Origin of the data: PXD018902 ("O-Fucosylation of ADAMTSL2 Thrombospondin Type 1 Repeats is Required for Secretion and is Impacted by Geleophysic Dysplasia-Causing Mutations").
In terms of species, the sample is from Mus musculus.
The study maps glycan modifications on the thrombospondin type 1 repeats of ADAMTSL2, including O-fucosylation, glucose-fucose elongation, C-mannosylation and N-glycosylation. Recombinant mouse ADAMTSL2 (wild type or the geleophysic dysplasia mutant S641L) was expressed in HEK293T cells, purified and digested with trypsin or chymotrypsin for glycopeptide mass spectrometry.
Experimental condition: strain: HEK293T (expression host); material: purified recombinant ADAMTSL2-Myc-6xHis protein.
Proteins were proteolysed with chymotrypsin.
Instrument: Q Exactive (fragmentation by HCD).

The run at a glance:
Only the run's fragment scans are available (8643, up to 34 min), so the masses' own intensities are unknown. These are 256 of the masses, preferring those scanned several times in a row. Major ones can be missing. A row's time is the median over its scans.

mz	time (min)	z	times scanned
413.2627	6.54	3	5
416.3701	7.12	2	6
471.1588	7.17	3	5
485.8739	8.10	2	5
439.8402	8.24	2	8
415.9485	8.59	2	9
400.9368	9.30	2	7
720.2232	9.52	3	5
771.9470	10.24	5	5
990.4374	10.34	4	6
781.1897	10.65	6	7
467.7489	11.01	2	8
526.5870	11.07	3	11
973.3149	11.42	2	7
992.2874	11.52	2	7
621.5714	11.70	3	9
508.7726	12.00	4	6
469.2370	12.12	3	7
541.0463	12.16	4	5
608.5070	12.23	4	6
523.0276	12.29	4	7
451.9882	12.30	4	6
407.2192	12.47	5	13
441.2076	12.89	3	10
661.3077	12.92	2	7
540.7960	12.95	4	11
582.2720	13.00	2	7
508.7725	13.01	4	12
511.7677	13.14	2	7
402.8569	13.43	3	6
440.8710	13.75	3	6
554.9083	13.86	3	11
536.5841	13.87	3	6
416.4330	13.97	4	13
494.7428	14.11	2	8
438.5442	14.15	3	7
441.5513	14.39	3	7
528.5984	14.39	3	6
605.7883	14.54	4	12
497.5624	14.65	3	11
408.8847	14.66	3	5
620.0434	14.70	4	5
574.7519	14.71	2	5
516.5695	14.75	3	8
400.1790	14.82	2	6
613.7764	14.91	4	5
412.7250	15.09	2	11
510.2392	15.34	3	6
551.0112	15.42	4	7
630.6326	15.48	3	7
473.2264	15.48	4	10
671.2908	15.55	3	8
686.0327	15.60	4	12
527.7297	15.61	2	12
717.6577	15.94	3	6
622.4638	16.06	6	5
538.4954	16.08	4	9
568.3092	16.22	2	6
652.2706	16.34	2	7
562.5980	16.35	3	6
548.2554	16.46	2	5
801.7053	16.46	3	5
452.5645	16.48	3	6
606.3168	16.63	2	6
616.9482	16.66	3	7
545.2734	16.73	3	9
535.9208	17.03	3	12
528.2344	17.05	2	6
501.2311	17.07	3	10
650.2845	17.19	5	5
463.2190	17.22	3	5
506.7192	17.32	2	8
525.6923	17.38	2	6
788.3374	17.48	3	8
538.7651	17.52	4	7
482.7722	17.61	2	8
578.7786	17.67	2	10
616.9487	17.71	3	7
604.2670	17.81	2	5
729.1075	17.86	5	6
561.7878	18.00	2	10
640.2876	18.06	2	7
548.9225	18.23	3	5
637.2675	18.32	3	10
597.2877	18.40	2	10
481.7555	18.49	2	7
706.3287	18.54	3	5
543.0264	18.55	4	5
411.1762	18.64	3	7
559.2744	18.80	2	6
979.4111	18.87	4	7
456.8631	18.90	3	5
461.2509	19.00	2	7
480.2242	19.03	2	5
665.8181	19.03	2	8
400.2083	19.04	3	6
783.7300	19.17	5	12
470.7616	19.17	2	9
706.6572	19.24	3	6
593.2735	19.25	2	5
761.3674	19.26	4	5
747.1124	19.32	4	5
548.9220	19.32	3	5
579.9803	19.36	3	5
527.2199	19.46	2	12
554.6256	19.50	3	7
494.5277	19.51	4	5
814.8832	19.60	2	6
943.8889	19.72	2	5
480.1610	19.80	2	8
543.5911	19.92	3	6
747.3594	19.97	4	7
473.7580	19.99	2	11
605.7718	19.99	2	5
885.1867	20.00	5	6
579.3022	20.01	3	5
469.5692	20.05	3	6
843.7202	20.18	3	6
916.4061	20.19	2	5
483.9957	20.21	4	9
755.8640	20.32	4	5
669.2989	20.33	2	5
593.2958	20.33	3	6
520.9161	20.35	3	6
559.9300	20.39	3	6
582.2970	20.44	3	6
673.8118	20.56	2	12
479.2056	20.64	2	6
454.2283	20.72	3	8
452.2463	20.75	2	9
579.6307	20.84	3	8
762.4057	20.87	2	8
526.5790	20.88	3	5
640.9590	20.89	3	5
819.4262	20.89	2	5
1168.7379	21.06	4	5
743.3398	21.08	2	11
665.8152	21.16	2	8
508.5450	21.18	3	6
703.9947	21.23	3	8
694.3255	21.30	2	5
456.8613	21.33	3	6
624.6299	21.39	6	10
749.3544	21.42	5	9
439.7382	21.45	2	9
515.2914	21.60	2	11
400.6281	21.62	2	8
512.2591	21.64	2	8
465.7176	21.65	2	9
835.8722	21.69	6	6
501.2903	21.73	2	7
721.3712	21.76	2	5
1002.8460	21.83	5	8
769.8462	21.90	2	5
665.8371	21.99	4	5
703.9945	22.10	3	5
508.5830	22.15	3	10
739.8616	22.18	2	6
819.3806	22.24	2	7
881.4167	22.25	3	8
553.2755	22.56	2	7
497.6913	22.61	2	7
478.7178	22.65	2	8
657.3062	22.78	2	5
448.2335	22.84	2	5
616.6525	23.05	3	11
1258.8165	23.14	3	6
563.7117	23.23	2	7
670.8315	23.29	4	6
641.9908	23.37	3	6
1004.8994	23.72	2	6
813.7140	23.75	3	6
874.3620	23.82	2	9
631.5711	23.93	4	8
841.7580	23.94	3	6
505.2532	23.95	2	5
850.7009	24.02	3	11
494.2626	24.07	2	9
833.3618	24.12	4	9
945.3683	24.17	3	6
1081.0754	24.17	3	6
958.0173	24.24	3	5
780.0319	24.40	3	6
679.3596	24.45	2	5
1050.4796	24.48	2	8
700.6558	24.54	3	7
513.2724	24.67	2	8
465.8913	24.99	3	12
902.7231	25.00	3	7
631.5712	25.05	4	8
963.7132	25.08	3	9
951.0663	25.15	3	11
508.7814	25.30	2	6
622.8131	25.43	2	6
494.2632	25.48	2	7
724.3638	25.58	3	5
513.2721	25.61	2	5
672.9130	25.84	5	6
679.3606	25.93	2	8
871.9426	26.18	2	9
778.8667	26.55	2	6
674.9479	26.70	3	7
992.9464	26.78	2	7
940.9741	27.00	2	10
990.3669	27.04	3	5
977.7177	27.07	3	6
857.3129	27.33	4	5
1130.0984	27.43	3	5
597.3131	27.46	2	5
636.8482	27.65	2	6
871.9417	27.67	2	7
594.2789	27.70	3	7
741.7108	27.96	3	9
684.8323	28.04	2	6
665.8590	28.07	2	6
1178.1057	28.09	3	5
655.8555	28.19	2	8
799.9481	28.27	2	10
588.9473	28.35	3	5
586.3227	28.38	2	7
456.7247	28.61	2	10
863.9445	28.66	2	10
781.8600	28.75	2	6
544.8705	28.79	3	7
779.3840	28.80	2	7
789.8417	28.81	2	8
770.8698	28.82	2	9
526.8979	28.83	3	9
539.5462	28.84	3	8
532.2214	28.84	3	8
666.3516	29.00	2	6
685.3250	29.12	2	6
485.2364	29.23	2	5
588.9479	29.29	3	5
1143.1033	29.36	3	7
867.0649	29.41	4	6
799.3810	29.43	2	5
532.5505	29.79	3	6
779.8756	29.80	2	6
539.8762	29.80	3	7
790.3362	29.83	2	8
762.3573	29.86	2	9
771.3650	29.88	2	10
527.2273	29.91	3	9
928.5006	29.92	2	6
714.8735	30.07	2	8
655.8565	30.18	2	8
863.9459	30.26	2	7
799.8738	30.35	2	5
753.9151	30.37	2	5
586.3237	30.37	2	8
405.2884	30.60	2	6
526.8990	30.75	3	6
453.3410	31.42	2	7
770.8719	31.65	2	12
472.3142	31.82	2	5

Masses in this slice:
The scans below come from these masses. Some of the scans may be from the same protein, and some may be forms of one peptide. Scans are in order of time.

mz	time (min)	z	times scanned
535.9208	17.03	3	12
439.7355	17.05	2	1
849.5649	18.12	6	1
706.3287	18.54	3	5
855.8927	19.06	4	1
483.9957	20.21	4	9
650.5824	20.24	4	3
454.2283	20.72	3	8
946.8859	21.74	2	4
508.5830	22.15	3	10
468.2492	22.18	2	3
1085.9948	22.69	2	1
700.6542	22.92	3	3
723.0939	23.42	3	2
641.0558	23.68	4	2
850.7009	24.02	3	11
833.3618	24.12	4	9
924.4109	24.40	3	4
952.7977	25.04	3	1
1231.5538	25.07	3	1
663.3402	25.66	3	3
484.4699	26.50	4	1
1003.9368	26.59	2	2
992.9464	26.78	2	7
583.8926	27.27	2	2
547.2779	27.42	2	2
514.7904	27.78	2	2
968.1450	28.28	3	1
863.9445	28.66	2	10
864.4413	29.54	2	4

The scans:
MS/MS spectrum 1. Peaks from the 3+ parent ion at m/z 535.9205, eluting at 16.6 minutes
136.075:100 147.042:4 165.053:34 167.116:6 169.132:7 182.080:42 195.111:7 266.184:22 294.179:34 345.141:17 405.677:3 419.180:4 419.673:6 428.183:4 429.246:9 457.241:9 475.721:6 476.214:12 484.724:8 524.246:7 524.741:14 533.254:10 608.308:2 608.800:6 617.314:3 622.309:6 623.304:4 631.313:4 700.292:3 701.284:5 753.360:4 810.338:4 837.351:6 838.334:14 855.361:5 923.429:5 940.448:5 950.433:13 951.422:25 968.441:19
Identified fragments: 136.075 Y immonium, 182.080 y1, 294.179 int PPV, 951.422 b8-NH3, 968.441 b8, 345.141 y2, 838.334 b7-NH3, 524.741 b9-NH3²⁺, 950.433 b8-H2O, 476.214 b8-NH3²⁺, 533.254 b9²⁺, 457.241 int PPVY, 484.724 b8²⁺, 195.111 int PP, 524.246 b9-H2O²⁺, 622.309 b11-H2O²⁺, 837.351 b7-H2O, 475.721 b8-H2O²⁺, 419.673 b7-NH3²⁺, 167.116 int PP-CO, 855.361 b7, 940.448 a8, 701.284 b6-NH3, 753.360 int PHMHHL, 419.180 b7-H2O²⁺, 428.183 b7²⁺, 631.313 b11²⁺, 700.292 b6-H2O
Leading candidate: QSPHMHHLPPVYY
ID confidence: probable, 90%

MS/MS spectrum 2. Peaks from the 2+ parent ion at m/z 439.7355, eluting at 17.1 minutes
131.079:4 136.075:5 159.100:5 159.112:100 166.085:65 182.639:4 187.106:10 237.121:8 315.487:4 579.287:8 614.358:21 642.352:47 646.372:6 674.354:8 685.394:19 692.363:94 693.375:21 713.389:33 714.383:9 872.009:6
Identified fragments: 159.112 a2, 692.363 y6, 166.085 y1, 642.352 b6, 713.389 b7, 614.358 a6, 685.394 a7, 187.106 b2, 237.121 y2, 674.354 y6-H2O, 579.287 y5
Leading candidate: SVIRGEAF
ID confidence: confident, 99%

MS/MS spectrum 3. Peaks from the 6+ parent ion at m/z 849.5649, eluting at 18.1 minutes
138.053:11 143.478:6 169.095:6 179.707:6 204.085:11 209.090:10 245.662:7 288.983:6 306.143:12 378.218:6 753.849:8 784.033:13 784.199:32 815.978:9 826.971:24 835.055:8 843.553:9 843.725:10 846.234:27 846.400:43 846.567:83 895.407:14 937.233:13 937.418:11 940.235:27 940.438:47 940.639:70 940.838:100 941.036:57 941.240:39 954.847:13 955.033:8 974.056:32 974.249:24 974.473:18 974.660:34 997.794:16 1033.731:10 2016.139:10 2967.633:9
Identified fragments: nothing assigned
Leading candidate: no reliable match

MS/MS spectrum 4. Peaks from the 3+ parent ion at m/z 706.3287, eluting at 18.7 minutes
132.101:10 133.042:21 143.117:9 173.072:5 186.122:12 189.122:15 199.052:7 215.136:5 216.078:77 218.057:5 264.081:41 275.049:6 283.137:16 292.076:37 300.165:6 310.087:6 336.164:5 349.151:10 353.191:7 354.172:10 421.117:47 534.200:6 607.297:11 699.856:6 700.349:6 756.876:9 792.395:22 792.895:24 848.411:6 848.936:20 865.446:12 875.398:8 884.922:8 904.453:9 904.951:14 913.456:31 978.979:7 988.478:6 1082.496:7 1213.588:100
Identified fragments: 1213.588 y11, 421.117 b3, 264.081 a2, 292.076 b2, 913.456 y17²⁺, 792.895 y15²⁺ isotope, 792.395 y15²⁺, 133.042 a1, 848.936 y16²⁺, 189.122 y2, 904.951 y17-NH3²⁺, 186.122 int GK, 607.297 y11²⁺, 132.101 y1, 349.151 y3, 756.876 y14²⁺, 904.453 y17-H2O²⁺, 884.922 b16²⁺, 875.398 y8, 978.979 y18²⁺, 534.200 b4, 300.165 int NGK, 988.478 y9, 218.057 int C(+57.02)G
Leading candidate: C(+57.02)MELANGKPQIRSGPEC(+57.02)GL
ID confidence: confident, 99%

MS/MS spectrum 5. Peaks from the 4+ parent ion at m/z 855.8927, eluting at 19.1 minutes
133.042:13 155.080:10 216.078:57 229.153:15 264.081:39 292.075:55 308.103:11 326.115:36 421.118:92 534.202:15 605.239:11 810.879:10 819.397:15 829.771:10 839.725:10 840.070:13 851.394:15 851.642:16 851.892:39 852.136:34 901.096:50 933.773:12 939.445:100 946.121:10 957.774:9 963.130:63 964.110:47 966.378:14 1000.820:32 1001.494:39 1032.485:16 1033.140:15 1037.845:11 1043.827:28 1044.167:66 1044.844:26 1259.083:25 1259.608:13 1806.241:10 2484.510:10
Identified fragments: 939.445 y25³⁺, 421.118 b3, 1044.167 y28³⁺ isotope, 963.130 y26³⁺, 292.075 b2, 901.096 y24³⁺, 264.081 a2, 851.892 precursor-NH3⁴⁺ isotope, 326.115 y2, 852.136 precursor-NH3⁴⁺ 2nd isotope, 1000.820 y27³⁺, 1043.827 y28³⁺, 1032.485 b28³⁺, 851.642 precursor-NH3⁴⁺, 851.394 precursor-H2O⁴⁺, 534.202 b4, 966.378 y8, 133.042 a1, 605.239 b5, 308.103 y2-H2O, 155.080 int GP
Leading candidate: C(+57.02)MELAN(+0.98)GKPQIRSGPEC(+57.02)GLARKPPEESTC(+57.02)F
ID confidence: possible, 40%
Other candidates: C(+57.02)MELANGKPQ(+0.98)IRSGPEC(+57.02)GLARKPPEESTC(+57.02)F - unlikely, 35%; anything else - unlikely, 25%
Same sequence; the site is what is uncertain.

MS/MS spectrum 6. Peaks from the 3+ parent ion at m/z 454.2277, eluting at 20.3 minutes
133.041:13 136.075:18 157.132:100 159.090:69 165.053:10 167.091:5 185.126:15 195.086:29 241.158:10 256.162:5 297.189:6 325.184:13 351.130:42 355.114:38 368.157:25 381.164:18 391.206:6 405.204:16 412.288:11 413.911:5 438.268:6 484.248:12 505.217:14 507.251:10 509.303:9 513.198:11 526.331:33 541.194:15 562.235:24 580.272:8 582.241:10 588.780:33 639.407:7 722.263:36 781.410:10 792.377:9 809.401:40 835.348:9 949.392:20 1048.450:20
Identified fragments: 157.132 a2, 159.090 W immonium, 355.114 int C(+57.02)GH, 722.263 y5, 526.331 b5, 588.780 y9²⁺, 195.086 int GH, 368.157 y2, 562.235 y4, 949.392 y7, 1048.450 y8, 136.075 Y immonium, 381.164 int GHW, 541.194 int C(+57.02)GHW, 185.126 b2, 505.217 y3, 133.041 C(cam) immonium, 412.288 b4, 509.303 b5-NH3, 835.348 y6, 580.272 y9-NH3²⁺, 639.407 b6, 167.091 int GH-CO
Leading candidate: AIKVNLC(+57.02)GHWY
ID confidence: confident, 99%

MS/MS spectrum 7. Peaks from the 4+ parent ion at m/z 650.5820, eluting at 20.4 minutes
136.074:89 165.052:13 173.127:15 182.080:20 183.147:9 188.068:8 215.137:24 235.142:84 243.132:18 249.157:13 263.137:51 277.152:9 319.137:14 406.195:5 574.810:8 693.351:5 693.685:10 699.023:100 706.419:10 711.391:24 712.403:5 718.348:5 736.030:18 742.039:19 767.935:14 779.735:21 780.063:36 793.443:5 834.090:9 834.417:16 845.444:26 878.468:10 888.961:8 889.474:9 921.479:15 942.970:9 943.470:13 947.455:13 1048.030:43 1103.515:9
Identified fragments: 699.023 y18³⁺, 136.074 Y immonium, 235.142 a2, 263.137 b2, 1048.030 y18²⁺, 780.063 y20³⁺ isotope, 215.137 int LE-CO, 779.735 y20³⁺, 182.080 y1, 742.039 y19³⁺, 243.132 int LE, 834.417 y21³⁺ isotope, 319.137 y2, 943.470 y16²⁺ isotope, 249.157 int YL-CO, 947.455 y8, 706.419 int PLPREL, 277.152 int YL, 834.090 y21³⁺, 942.970 y16²⁺, 406.195 int YLE, 718.348 y6
Leading candidate: VYLEPLPRELPC(+57.02)GKTQTVQAHY
ID confidence: probable, 90%

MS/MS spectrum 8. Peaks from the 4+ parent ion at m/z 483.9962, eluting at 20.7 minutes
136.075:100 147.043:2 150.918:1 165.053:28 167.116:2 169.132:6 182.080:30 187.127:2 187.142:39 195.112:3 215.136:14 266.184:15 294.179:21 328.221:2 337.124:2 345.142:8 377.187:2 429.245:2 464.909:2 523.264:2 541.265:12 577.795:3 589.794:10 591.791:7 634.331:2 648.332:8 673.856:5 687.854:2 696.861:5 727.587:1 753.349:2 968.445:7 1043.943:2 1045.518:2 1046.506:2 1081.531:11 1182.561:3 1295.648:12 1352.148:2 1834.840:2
Relative to scan 1, the neutral mass is about 327.22 Da heavier. Recurring here: scan 1's y1 and y2. Shifted by that mass, divided by the ion's charge: scan 1's b7²⁺ to 591.791 (b10²⁺ here), b8 to 1295.648 (b11 here), b8²⁺ to 648.332 (b11²⁺ here), b9²⁺ to 696.861 (b12²⁺ here).
Identified fragments: 136.075 Y immonium, 187.142 a2, 182.080 y1, 294.179 int PPV, 215.136 b2, 1295.648 b11, 541.265 y4, 648.332 b11²⁺, 345.142 y2, 591.791 b10²⁺, 696.861 b12²⁺, 195.112 int PP, 1045.518 b9, 167.116 int PP-CO, 687.854 b12-H2O²⁺, 464.909 b12³⁺, 523.264 b9²⁺, 328.221 b3
Leading candidate: TLLQSPHMHHLPPVYY
ID confidence: confident, 99%

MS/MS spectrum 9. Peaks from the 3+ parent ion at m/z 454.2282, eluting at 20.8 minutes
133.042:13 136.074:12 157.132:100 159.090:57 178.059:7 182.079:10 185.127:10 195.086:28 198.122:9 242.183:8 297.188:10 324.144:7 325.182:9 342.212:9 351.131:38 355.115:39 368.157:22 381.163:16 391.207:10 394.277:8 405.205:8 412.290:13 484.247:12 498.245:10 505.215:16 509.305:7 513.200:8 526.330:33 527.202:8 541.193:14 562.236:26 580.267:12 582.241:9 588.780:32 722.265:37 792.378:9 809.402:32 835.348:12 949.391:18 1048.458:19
Same precursor as scan 6. Recurring here: that scan's y2, y3, y4, y5, y6, y7, y8 and y9²⁺.
Identified fragments: 157.132 a2, 159.090 W immonium, 355.115 int C(+57.02)GH, 722.265 y5, 526.330 b5, 588.780 y9²⁺, 195.086 int GH, 562.236 y4, 368.157 y2, 1048.458 y8, 949.391 y7, 381.163 int GHW, 505.215 y3, 541.193 int C(+57.02)GHW, 133.042 C(cam) immonium, 412.290 b4, 136.074 Y immonium, 580.267 y9-NH3²⁺, 835.348 y6, 185.127 b2, 182.079 y1, 342.212 int KVN, 394.277 b4-H2O, 242.183 int IK, 324.144 int HW, 509.305 b5-NH3
Leading candidate: AIKVNLC(+57.02)GHWY
ID confidence: confident, 99%

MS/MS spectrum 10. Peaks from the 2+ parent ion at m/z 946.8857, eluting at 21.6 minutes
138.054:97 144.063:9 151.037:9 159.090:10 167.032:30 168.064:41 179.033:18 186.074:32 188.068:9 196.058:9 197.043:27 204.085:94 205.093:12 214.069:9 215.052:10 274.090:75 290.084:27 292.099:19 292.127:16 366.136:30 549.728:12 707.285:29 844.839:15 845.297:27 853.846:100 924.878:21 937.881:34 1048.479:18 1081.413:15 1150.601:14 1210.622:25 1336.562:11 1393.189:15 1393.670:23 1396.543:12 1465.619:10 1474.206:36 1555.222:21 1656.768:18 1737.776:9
Identified fragments: 937.881 precursor-H2O²⁺, 707.285 b11²⁺, 845.297 b7, 1048.479 y8, 292.127 y2, 844.839 b14²⁺, 1081.413 b9-NH3, 205.093 y1, 1396.543 b11-NH3, 549.728 b9²⁺, 1336.562 y10, 1465.619 y11, 159.090 W immonium
Leading candidate: C(+39.99)AGREC(+57.02)QPRWETSSW
ID confidence: likely, 70%
Other candidates: anything else - unlikely, 30%

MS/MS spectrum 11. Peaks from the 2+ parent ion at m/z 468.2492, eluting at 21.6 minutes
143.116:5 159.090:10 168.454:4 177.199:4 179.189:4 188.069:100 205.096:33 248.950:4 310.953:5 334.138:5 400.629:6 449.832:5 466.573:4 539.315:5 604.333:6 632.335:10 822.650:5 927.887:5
Identified fragments: 205.096 b2, 159.090 W immonium, 632.335 b6
Leading candidate: GFVIQSVW
ID confidence: likely, 65%
Other candidates: anything else - unlikely, 35%

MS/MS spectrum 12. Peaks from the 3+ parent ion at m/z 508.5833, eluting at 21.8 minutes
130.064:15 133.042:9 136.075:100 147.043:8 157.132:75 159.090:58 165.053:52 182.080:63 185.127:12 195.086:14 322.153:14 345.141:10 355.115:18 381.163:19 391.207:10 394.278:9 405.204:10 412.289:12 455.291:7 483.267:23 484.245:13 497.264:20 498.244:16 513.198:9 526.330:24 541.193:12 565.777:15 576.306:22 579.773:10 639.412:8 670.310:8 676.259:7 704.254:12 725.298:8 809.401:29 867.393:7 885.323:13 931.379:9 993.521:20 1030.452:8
Against scan 9, this peptide measures about 163.07 Da heavier. Recurring here: that scan's b2, b4, b5 and y1. Shifted by that mass, divided by the ion's charge: scan 9's y4 to 725.298 (y5 here), y5 to 885.323 (y6 here), y9²⁺ to 670.310 (y10²⁺ here).
Identified fragments: 136.075 Y immonium, 157.132 a2, 182.080 y1, 159.090 W immonium, 526.330 b5, 993.521 b9, 497.264 b9²⁺, 381.163 int GHW, 355.115 int C(+57.02)GH, 195.086 int GH, 885.323 y6, 412.289 b4, 185.127 b2, 541.193 int C(+57.02)GHW, 345.141 y2, 133.042 C(cam) immonium, 394.278 b4-H2O, 725.298 y5, 670.310 y10²⁺, 639.412 b6, 455.291 int IKVN
Leading candidate: AIKVNLC(+57.02)GHWYY
ID confidence: confident, 99%

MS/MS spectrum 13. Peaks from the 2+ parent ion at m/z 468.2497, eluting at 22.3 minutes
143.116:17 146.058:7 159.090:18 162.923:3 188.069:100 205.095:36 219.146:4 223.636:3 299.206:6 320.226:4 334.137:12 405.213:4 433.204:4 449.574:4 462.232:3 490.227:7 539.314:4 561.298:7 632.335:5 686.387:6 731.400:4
Identified fragments: 205.095 b2, 159.090 W immonium, 632.335 b6, 731.400 b7
Leading candidate: GFVIQSVW
ID confidence: possible, 55%
Other candidates: anything else - possible, 45%

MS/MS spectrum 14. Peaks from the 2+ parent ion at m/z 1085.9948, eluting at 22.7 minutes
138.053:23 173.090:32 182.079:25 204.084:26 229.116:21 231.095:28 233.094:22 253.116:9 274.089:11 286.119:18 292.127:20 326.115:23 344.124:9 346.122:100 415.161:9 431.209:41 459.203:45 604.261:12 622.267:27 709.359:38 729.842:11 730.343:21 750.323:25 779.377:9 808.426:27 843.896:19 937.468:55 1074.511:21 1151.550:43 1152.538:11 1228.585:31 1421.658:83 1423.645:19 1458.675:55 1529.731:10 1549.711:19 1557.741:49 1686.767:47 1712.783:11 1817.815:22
Identified fragments: 346.122 b3, 1421.658 y13, 1458.675 b13, 1557.741 b14, 1686.767 b15, 459.203 b4, 431.209 a4, 173.090 int TA, 231.095 b2, 622.267 b5, 750.323 b6, 182.079 y1, 233.094 int MT, 1817.815 b16, 229.116 int DI, 1074.511 b9, 292.127 int YQ, 1549.711 y14, 843.896 b15²⁺, 604.261 b5-H2O, 1712.783 y15, 729.842 b13²⁺, 779.377 b14²⁺, 253.116 y2
Leading candidate: TEDIYQPRAPSAEVEMTAY
ID confidence: confident, 99%

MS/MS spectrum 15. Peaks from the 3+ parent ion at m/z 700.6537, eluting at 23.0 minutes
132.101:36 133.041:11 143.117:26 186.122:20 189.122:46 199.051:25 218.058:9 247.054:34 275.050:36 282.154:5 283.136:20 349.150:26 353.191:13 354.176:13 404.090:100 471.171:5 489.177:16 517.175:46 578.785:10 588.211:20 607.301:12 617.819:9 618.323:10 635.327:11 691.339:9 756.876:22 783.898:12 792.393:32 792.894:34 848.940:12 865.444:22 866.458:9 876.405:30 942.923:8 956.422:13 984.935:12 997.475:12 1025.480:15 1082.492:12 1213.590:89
Against scan 4, the neutral mass is about 17.03 Da lighter. The peaks in common include that scan's y1, y2, y3, y11, y11²⁺, y14²⁺, y15²⁺ and y16²⁺. Moved by the same mass, divided by the ion's charge: that scan's b2 to 275.050, b3 to 404.090, b4 to 517.175, b16²⁺ to 876.405.
Identified fragments: 404.090 b3, 1213.590 y11, 189.122 y2, 517.175 b4, 132.101 y1, 275.050 b2, 247.054 a2, 792.894 y15²⁺ isotope, 792.393 y15²⁺, 876.405 b16²⁺, 349.150 y3, 756.876 y14²⁺, 186.122 int GK, 588.211 b5, 489.177 a4, 956.422 b17²⁺, 984.935 b18²⁺, 607.301 y11²⁺, 848.940 y16²⁺, 133.041 C(cam) immonium, 691.339 b12²⁺, 218.058 int C(+57.02)G
Leading candidate: C(+39.99)MELANGKPQIRSGPEC(+57.02)GL
ID confidence: likely, 75%
Other candidates: anything else - unlikely, 25%

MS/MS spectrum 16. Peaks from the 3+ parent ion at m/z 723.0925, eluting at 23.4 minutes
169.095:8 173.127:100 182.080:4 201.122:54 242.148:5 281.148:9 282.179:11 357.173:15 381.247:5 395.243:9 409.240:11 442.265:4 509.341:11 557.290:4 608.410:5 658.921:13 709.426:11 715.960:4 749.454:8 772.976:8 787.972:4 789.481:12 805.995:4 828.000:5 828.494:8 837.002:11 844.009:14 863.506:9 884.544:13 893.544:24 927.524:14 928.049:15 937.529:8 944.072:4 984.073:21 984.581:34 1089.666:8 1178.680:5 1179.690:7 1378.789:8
Identified fragments: 173.127 a2, 201.122 b2, 984.581 b18-H2O²⁺, 984.073 y17²⁺, 357.173 int LQD, 927.524 y16²⁺, 789.481 y7, 709.426 int PVRDLK, 409.240 y3, 509.341 int PAIVK, 282.179 int PAI, 395.243 y7²⁺, 863.506 y15²⁺, 281.148 y2, 749.454 y13²⁺, 1378.789 b12, 169.095 int PA, 242.148 int LQ, 608.410 int PAIVKV, 381.247 int PAIV, 805.995 y14²⁺, 944.072 b17²⁺, 182.080 y1, 442.265 b4, 557.290 b5
Leading candidate: TVLQDIPVRDLKPAIVKVY
ID confidence: probable, 90%

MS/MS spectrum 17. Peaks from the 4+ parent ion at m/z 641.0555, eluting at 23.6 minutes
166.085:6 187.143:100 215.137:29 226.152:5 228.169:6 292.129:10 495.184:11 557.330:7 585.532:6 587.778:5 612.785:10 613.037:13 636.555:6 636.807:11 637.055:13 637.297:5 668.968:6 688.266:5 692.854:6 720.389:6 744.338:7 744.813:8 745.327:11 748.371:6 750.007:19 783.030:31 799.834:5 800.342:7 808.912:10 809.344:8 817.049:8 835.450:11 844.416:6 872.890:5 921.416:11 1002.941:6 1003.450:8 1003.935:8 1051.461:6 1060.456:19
Identified fragments: nothing assigned
Leading candidate: unknown

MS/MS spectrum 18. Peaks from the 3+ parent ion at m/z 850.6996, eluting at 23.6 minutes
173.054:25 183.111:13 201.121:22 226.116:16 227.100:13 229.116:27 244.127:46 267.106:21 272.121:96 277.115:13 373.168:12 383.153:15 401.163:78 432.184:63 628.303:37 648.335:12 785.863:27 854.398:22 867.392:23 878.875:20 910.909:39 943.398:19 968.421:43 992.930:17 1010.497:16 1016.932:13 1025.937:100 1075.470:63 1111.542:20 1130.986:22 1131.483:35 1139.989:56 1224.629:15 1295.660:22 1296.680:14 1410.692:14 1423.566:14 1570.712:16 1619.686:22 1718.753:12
Identified fragments: 1025.937 y17²⁺, 272.121 b3, 401.163 b4, 1075.470 y18²⁺, 432.184 y3, 1139.989 y19²⁺, 244.127 a3, 968.421 y16²⁺, 910.909 y15²⁺, 628.303 y5, 1131.483 y19-NH3²⁺, 229.116 int VE, 785.863 y13²⁺, 173.054 b2, 867.392 y14²⁺, 854.398 y7, 201.121 int VE-CO, 1130.986 y19-H2O²⁺, 1295.660 y11, 267.106 int HE, 1111.542 y9, 1570.712 y13, 1010.497 y8, 383.153 b4-H2O, 1224.629 y10, 1410.692 y12, 227.100 int PE, 277.115 y2-H2O, 1016.932 y17-H2O²⁺, 648.335 y11²⁺, 373.168 a4
Leading candidate: DGVEVDDSYC(+57.02)DALTRPEPVHEF
ID confidence: confident, 99%

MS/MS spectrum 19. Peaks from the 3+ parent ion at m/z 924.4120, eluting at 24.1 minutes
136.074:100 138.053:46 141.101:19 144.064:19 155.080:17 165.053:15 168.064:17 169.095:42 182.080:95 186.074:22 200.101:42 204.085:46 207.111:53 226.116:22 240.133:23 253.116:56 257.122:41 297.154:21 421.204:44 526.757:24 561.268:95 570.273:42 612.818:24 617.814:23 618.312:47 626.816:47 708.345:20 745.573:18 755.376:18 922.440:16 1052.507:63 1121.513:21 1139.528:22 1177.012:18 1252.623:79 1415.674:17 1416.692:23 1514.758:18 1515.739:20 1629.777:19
Identified fragments: 136.074 Y immonium, 561.268 b12-H2O²⁺, 182.080 y1, 1252.623 b13, 1052.507 b11, 253.116 y2, 626.816 b13²⁺, 421.204 y4, 169.095 int AP, 570.273 b12²⁺, 200.101 b2, 257.122 b3, 526.757 b11²⁺, 240.133 int PAA, 617.814 b13-H2O²⁺, 1139.528 b12, 226.116 int GAP, 297.154 int GPAA, 1121.513 b12-H2O, 708.345 b14²⁺, 1629.777 b16, 141.101 int AP-CO, 1514.758 b15, 755.376 b8, 155.080 int GP, 1415.674 b14
Leading candidate: AQGAPRSSPAESLYVDYEENEGPAAY
ID confidence: probable, 90%

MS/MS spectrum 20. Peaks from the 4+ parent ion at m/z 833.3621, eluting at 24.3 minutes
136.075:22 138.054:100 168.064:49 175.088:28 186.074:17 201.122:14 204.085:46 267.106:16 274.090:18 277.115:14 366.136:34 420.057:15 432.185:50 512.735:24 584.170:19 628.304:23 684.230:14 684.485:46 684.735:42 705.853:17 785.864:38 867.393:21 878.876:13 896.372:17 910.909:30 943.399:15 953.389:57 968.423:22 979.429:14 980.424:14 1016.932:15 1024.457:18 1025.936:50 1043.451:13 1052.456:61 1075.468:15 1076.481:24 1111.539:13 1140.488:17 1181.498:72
Compared with scan 18, this peptide measures about 780.34 Da heavier. Recurring here: scan 18's y5, y9, y13²⁺, y14²⁺, y15²⁺, y16²⁺, y17²⁺ and y18²⁺. Shifted by that mass: scan 18's b2 to 953.389 (b8 here), b3 to 1052.456 (b9 here), b4 to 1181.498 (b10 here).
Identified fragments: 1181.498 b10, 1052.456 b9, 953.389 b8, 1025.936 y17²⁺, 432.185 y3, 785.864 y13²⁺, 910.909 y15²⁺, 175.088 a2, 628.304 y5, 136.075 Y immonium, 968.423 y16²⁺, 867.393 y14²⁺, 1024.457 a9, 896.372 b7, 705.853 y12²⁺, 267.106 int HE, 1075.468 y18²⁺, 1016.932 y17-H2O²⁺, 277.115 y2-H2O, 1111.539 y9, 1043.451 y26³⁺
Leading candidate: AMC(+57.02)VRYDGVEVDDSYC(+57.02)DALTRPEPVHEF
ID confidence: confident, 99%

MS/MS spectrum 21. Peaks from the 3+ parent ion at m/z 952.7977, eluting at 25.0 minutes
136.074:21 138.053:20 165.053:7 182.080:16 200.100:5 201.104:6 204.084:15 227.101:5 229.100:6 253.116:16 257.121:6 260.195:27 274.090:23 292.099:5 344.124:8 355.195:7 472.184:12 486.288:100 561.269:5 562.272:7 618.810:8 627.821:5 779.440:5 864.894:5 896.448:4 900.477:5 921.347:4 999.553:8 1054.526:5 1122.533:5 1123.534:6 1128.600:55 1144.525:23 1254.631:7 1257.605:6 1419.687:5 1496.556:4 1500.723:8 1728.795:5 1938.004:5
Identified fragments: 486.288 y4, 1128.600 b10, 260.195 y2, 1144.525 y10, 472.184 int PMDQ, 999.553 b9, 344.124 int PMD, 355.195 int PEK, 1257.605 y11, 201.104 int PM-CO, 229.100 int PM, 864.894 y15²⁺, 227.101 int EP, 1728.795 y15, 900.477 b8, 896.448 y8-H2O
Leading candidate: TTFPRPVTVEPMDQLDDEEGLPEKL
ID confidence: probable, 90%

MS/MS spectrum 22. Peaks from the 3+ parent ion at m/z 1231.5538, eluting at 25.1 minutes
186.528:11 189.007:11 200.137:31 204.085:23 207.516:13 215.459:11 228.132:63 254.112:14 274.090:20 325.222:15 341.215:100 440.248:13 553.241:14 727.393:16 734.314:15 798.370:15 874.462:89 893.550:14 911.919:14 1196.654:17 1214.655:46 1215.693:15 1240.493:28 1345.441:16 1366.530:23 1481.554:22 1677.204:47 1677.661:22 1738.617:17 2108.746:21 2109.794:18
Identified fragments: 341.215 b3, 228.132 b2, 1214.655 b11, 200.137 a2, 1196.654 b11-H2O, 1738.617 y14, 734.314 y6, 325.222 int PVK, 893.550 b8, 440.248 int PVKD
Leading candidate: NLLPVKDLSSFPSSVNQQEEDNEDC(+57.02)ISHDNVY
ID confidence: possible, 60%
Other candidates: anything else - possible, 40%

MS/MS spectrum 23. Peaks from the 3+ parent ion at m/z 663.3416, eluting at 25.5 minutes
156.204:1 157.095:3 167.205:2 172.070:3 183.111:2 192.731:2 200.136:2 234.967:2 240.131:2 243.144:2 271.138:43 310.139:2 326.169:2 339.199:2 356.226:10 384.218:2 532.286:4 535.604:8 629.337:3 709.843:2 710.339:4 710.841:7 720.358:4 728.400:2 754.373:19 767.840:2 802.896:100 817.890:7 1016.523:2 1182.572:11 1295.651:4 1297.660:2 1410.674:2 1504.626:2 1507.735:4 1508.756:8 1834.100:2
Identified fragments: 802.896 y13²⁺, 271.138 b3, 754.373 y12²⁺, 1182.572 y9, 356.226 a4, 1295.651 y10, 1507.735 y12, 157.095 b2, 172.070 int GN, 1410.674 y11, 310.139 int PPD, 326.169 int PDI, 384.218 b4, 243.144 a3
Leading candidate: VGNLPPDITEEEMRKLF
ID confidence: probable, 90%

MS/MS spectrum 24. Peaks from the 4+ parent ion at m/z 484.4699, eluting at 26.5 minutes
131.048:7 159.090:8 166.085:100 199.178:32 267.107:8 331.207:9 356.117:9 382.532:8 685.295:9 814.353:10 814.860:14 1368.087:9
Identified fragments: 166.085 y1
Leading candidate: DKSLGPNTC(+57.02)SSNGSSLYF at M+1
ID confidence: possible, 55%
Other candidates: anything else - possible, 45%

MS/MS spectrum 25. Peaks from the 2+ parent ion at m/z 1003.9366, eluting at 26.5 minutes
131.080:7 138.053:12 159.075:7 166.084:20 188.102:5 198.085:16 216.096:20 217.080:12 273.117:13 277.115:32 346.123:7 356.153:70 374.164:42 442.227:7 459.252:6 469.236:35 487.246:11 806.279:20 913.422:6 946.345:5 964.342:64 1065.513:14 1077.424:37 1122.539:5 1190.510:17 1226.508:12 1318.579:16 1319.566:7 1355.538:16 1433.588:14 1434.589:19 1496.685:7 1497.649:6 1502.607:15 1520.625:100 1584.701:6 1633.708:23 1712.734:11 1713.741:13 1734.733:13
Identified fragments: 1520.625 y14, 356.153 b4-H2O, 964.342 y9, 374.164 b4, 1077.424 y10, 469.236 b5-H2O, 277.115 y2-H2O, 1633.708 y15, 216.096 int NT, 166.084 y1, 806.279 y7, 1434.589 y13 isotope, 1190.510 y11, 198.085 int NT-H2O, 1318.579 y12, 1502.607 y14-H2O, 1433.588 y13, 1713.741 b17 isotope, 273.117 b3, 217.080 int SE, 1712.734 b17, 487.246 b5, 159.075 b2, 131.080 a2, 459.252 a5, 913.422 b9-NH3, 188.102 int NT-CO
Leading candidate: SANTISDQLLGTGSESEEF with a sodium ion in place of a proton (+21.982 Da); the site is not settled
ID confidence: probable, 90%

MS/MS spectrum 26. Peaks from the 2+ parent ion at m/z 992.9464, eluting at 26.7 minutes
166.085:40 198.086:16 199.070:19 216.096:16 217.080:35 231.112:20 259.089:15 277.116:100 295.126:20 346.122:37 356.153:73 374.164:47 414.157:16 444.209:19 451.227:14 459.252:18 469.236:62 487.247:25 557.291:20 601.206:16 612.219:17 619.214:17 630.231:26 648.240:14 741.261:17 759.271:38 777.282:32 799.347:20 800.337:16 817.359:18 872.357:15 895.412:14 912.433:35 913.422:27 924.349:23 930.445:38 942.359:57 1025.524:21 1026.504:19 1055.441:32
Relative to scan 25, this peptide measures about 21.98 Da lighter. Shared peaks include that scan's b4, b5 and y1. Shifted by that mass: scan 25's y9 to 942.359, y10 to 1055.441.
Identified fragments: 277.116 y2-H2O, 356.153 b4-H2O, 469.236 b5-H2O, 942.359 y9, 374.164 b4, 166.085 y1, 930.445 b9, 346.122 int ESE, 912.433 b9-H2O, 217.080 int SE, 1055.441 y10, 913.422 b9-NH3, 487.247 b5, 924.349 y9-H2O, 1025.524 b10-H2O, 799.347 b8-H2O, 295.126 y2, 1026.504 b10-NH3, 199.070 int SE-H2O, 459.252 a5, 817.359 b8, 800.337 b8-NH3, 198.086 int NT-H2O, 216.096 int NT, 259.089 int EE
Leading candidate: SANTISDQLLGTGSESEEF
ID confidence: probable, 90%

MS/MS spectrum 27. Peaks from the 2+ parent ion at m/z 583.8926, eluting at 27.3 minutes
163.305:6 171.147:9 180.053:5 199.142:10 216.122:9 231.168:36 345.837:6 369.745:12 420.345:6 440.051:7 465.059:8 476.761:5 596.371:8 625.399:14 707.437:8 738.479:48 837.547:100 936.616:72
Identified fragments: 837.547 b8, 936.616 b9, 738.479 b7, 231.168 y2, 625.399 b6, 369.745 b7²⁺, 199.142 int VV, 171.147 int VV-CO
Leading candidate: KLLGNVLVVVL
ID confidence: probable, 90%

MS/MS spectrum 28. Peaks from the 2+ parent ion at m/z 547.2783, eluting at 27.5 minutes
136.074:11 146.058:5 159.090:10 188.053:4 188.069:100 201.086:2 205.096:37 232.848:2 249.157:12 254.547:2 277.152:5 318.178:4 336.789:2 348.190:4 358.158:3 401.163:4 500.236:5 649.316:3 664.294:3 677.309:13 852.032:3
Identified fragments: 205.096 y1, 677.309 b6, 249.157 a2, 136.074 Y immonium, 159.090 W immonium, 277.152 b2, 318.178 y2, 401.163 int AAEE, 348.190 b3, 358.158 int EEV, 649.316 a6, 201.086 int AE
Leading candidate: YIAAEEVIW
ID confidence: confident, 99%

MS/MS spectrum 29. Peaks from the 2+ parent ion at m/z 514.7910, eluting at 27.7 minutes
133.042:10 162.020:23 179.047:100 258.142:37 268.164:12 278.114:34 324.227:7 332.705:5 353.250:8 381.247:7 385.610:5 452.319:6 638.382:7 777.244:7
Identified fragments: 179.047 y1, 258.142 b3, 278.114 y2, 268.164 int IGP, 133.042 C(cam) immonium, 381.247 int LIGP, 638.382 b7, 324.227 int PLI
Leading candidate: SGLIGPLIVC(+57.02)
ID confidence: probable, 90%

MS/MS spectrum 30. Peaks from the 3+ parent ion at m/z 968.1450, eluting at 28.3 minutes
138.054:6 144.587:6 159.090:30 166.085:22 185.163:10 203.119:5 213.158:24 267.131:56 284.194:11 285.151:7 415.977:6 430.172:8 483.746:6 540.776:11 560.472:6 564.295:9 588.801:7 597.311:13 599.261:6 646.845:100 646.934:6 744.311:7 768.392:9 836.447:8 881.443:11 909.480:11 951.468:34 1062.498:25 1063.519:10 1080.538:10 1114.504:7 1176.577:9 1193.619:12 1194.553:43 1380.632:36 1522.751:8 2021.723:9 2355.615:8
Identified fragments: 267.131 y2, 951.468 y9, 159.090 W immonium, 1062.498 y10-NH3, 213.158 b2, 166.085 y1, 1193.619 b12, 909.480 b9, 284.194 b3, 185.163 a2, 564.295 y5, 1176.577 b12-NH3, 836.447 y8, 285.151 int GLN
Leading candidate: IVAQGPTNQGLNVMVWNQN(+0.98)GKSPSITF at M+1
ID confidence: probable, 90%

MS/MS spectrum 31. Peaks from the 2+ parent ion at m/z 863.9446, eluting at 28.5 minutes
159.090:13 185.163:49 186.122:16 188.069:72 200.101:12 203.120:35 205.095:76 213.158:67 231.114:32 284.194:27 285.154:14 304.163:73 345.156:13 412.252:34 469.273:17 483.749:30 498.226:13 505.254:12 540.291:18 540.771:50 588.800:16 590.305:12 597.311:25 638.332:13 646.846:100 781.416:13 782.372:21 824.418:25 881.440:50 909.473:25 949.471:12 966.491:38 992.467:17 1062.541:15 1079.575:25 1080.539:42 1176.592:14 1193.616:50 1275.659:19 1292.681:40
Identified fragments: 205.095 y1, 304.163 y2, 213.158 b2, 1193.616 b12, 185.163 a2, 1292.681 b13, 966.491 b10, 203.120 int VM-CO, 412.252 b4, 231.114 int VM, 284.194 b3, 909.473 b9, 1079.575 b11, 1275.659 b13-NH3, 469.273 b5, 1062.541 b11-NH3, 1176.592 b12-NH3, 285.154 int GLN, 498.226 int PTNQG, 159.090 W immonium, 345.156 int NVM, 781.416 b8, 949.471 b10-NH3, 200.101 int AQ
Leading candidate: IVAQGPTNQGLNVMVW
ID confidence: confident, 99%

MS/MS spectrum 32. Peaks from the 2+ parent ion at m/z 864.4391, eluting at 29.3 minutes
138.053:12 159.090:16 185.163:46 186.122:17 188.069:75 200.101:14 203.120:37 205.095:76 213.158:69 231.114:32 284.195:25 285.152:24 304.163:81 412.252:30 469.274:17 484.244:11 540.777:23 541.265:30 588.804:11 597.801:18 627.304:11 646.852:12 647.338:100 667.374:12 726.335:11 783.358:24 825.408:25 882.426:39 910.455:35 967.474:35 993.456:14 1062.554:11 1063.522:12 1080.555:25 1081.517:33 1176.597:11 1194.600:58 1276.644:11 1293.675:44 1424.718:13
Against scan 31, the neutral mass is about 0.99 Da heavier. The peaks in common include scan 31's b2, b3, b4, b5, y1 and y2. Shifted by that mass: that scan's b9 to 910.455, b10 to 967.474, b11 to 1080.555, b12 to 1194.600, b13 to 1293.675.
Identified fragments: 304.163 y2, 205.095 y1, 213.158 b2, 1194.600 b12, 185.163 a2, 1293.675 b13, 203.120 int VM-CO, 967.474 b10, 910.455 b9, 231.114 int VM, 412.252 b4, 1080.555 b11, 284.195 b3, 285.152 int GLN, 469.274 b5, 159.090 W immonium, 200.101 int AQ, 1424.718 b14, 667.374 b7, 1276.644 b13-NH3, 1176.597 b12-H2O, 1062.554 b11-H2O
Leading candidate: IVAQGPTN(+0.98)QGLNVMVW
ID confidence: possible, 60%
Other candidates: IVAQGPTNQ(+0.98)GLNVMVW - unlikely, 35%
Same sequence; the site is what is uncertain.

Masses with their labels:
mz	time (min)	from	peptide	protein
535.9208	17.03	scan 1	QSPHMHHLPPVYY	Adamtsl2
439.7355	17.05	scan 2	SVIRGEAF	A2M of Bos taurus, a contaminant
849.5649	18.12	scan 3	unknown	-
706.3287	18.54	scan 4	C(+57.02)MELANGKPQIRSGPEC(+57.02)GL	Adamtsl2
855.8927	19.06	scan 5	C(+57.02)MELAN(+0.98)GKPQIRSGPEC(+57.02)GLARKPPEESTC(+57.02)F (only a guess)	Adamtsl2, if the peptide is right
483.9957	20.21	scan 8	TLLQSPHMHHLPPVYY	Adamtsl2
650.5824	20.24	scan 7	VYLEPLPRELPC(+57.02)GKTQTVQAHY	A2M of Bos taurus, a contaminant
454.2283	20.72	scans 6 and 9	AIKVNLC(+57.02)GHWY	Adamtsl2
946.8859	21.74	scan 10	C(+39.99)AGREC(+57.02)QPRWETSSW (uncertain)	Adamtsl2, if the peptide is right
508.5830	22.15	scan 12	AIKVNLC(+57.02)GHWYY	Adamtsl2
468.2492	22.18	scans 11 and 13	GFVIQSVW (uncertain)	Tlcd4, if the peptide is right
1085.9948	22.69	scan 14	TEDIYQPRAPSAEVEMTAY	A2M of Bos taurus, a contaminant
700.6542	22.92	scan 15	C(+39.99)MELANGKPQIRSGPEC(+57.02)GL (uncertain)	Adamtsl2, if the peptide is right
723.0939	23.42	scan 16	TVLQDIPVRDLKPAIVKVY	A2M of Bos taurus, a contaminant
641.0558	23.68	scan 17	unknown	-
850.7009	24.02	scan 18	DGVEVDDSYC(+57.02)DALTRPEPVHEF	Adamtsl2
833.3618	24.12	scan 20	AMC(+57.02)VRYDGVEVDDSYC(+57.02)DALTRPEPVHEF	Adamtsl2
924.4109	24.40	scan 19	AQGAPRSSPAESLYVDYEENEGPAAY	Adamtsl2
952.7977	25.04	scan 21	TTFPRPVTVEPMDQLDDEEGLPEKL	Nono
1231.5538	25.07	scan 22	NLLPVKDLSSFPSSVNQQEEDNEDC(+57.02)ISHDNVY (uncertain)	A2M of Bos taurus, a contaminant, if the peptide is right
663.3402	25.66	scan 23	VGNLPPDITEEEMRKLF	Nono
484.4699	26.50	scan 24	DKSLGPNTC(+57.02)SSNGSSLYF at M+1 (uncertain)	Hpx, if the peptide is right
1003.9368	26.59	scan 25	SANTISDQLLGTGSESEEF and a sodium ion in place of a proton (+21.982 Da), position not fixed by the fragments	Adamtsl2
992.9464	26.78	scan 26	SANTISDQLLGTGSESEEF	Adamtsl2
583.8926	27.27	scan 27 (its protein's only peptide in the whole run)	KLLGNVLVVVL	HBB of Bos taurus (or a close relative), a contaminant (rests on one peptide)
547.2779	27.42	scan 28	YIAAEEVIW	Cp
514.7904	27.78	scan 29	SGLIGPLIVC(+57.02)	Cp (or a close relative)
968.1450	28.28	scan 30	IVAQGPTNQGLNVMVWNQN(+0.98)GKSPSITF at M+1	Adamtsl2
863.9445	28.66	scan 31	IVAQGPTNQGLNVMVW	Adamtsl2
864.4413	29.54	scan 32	IVAQGPTN(+0.98)QGLNVMVW (site uncertain)	Adamtsl2

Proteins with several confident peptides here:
- Scans 1, 4, 6, 8, 9, 12, 18, 19, 20, 25, 26, 30, 31 and 32: 11 peptides of ADAMTS-like protein 2 (Adamtsl2, Q7TSK7). These scans cover residues 300-326, 329-344, 461-479, 490-515, 595-622, 827-845 and 933-944 of its 957 residues. Scans 5, 10 and 15 may belong here too.
- Scans 2, 7, 14 and 16: 4 peptides of Alpha-2-macroglobulin (A2M, Q7SIH1, Bos taurus), a common contaminant. These scans cover residues 459-480, 803-810, 1230-1248 and 1468-1486 of its 1510 residues. Scan 22 may belong here too.
- Scans 21 and 23: 2 peptides of Non-POU domain-containing octamer-binding protein (Nono, Q99K48). These scans cover residues 80-96 and 218-242 of its 473 residues.
- Scans 28 and 29: 2 peptides of Ceruloplasmin (Cp, Q61147). These scans cover residues 374-382 and 886-895 of its 1061 residues. 1 of the peptides could also come from a close relative.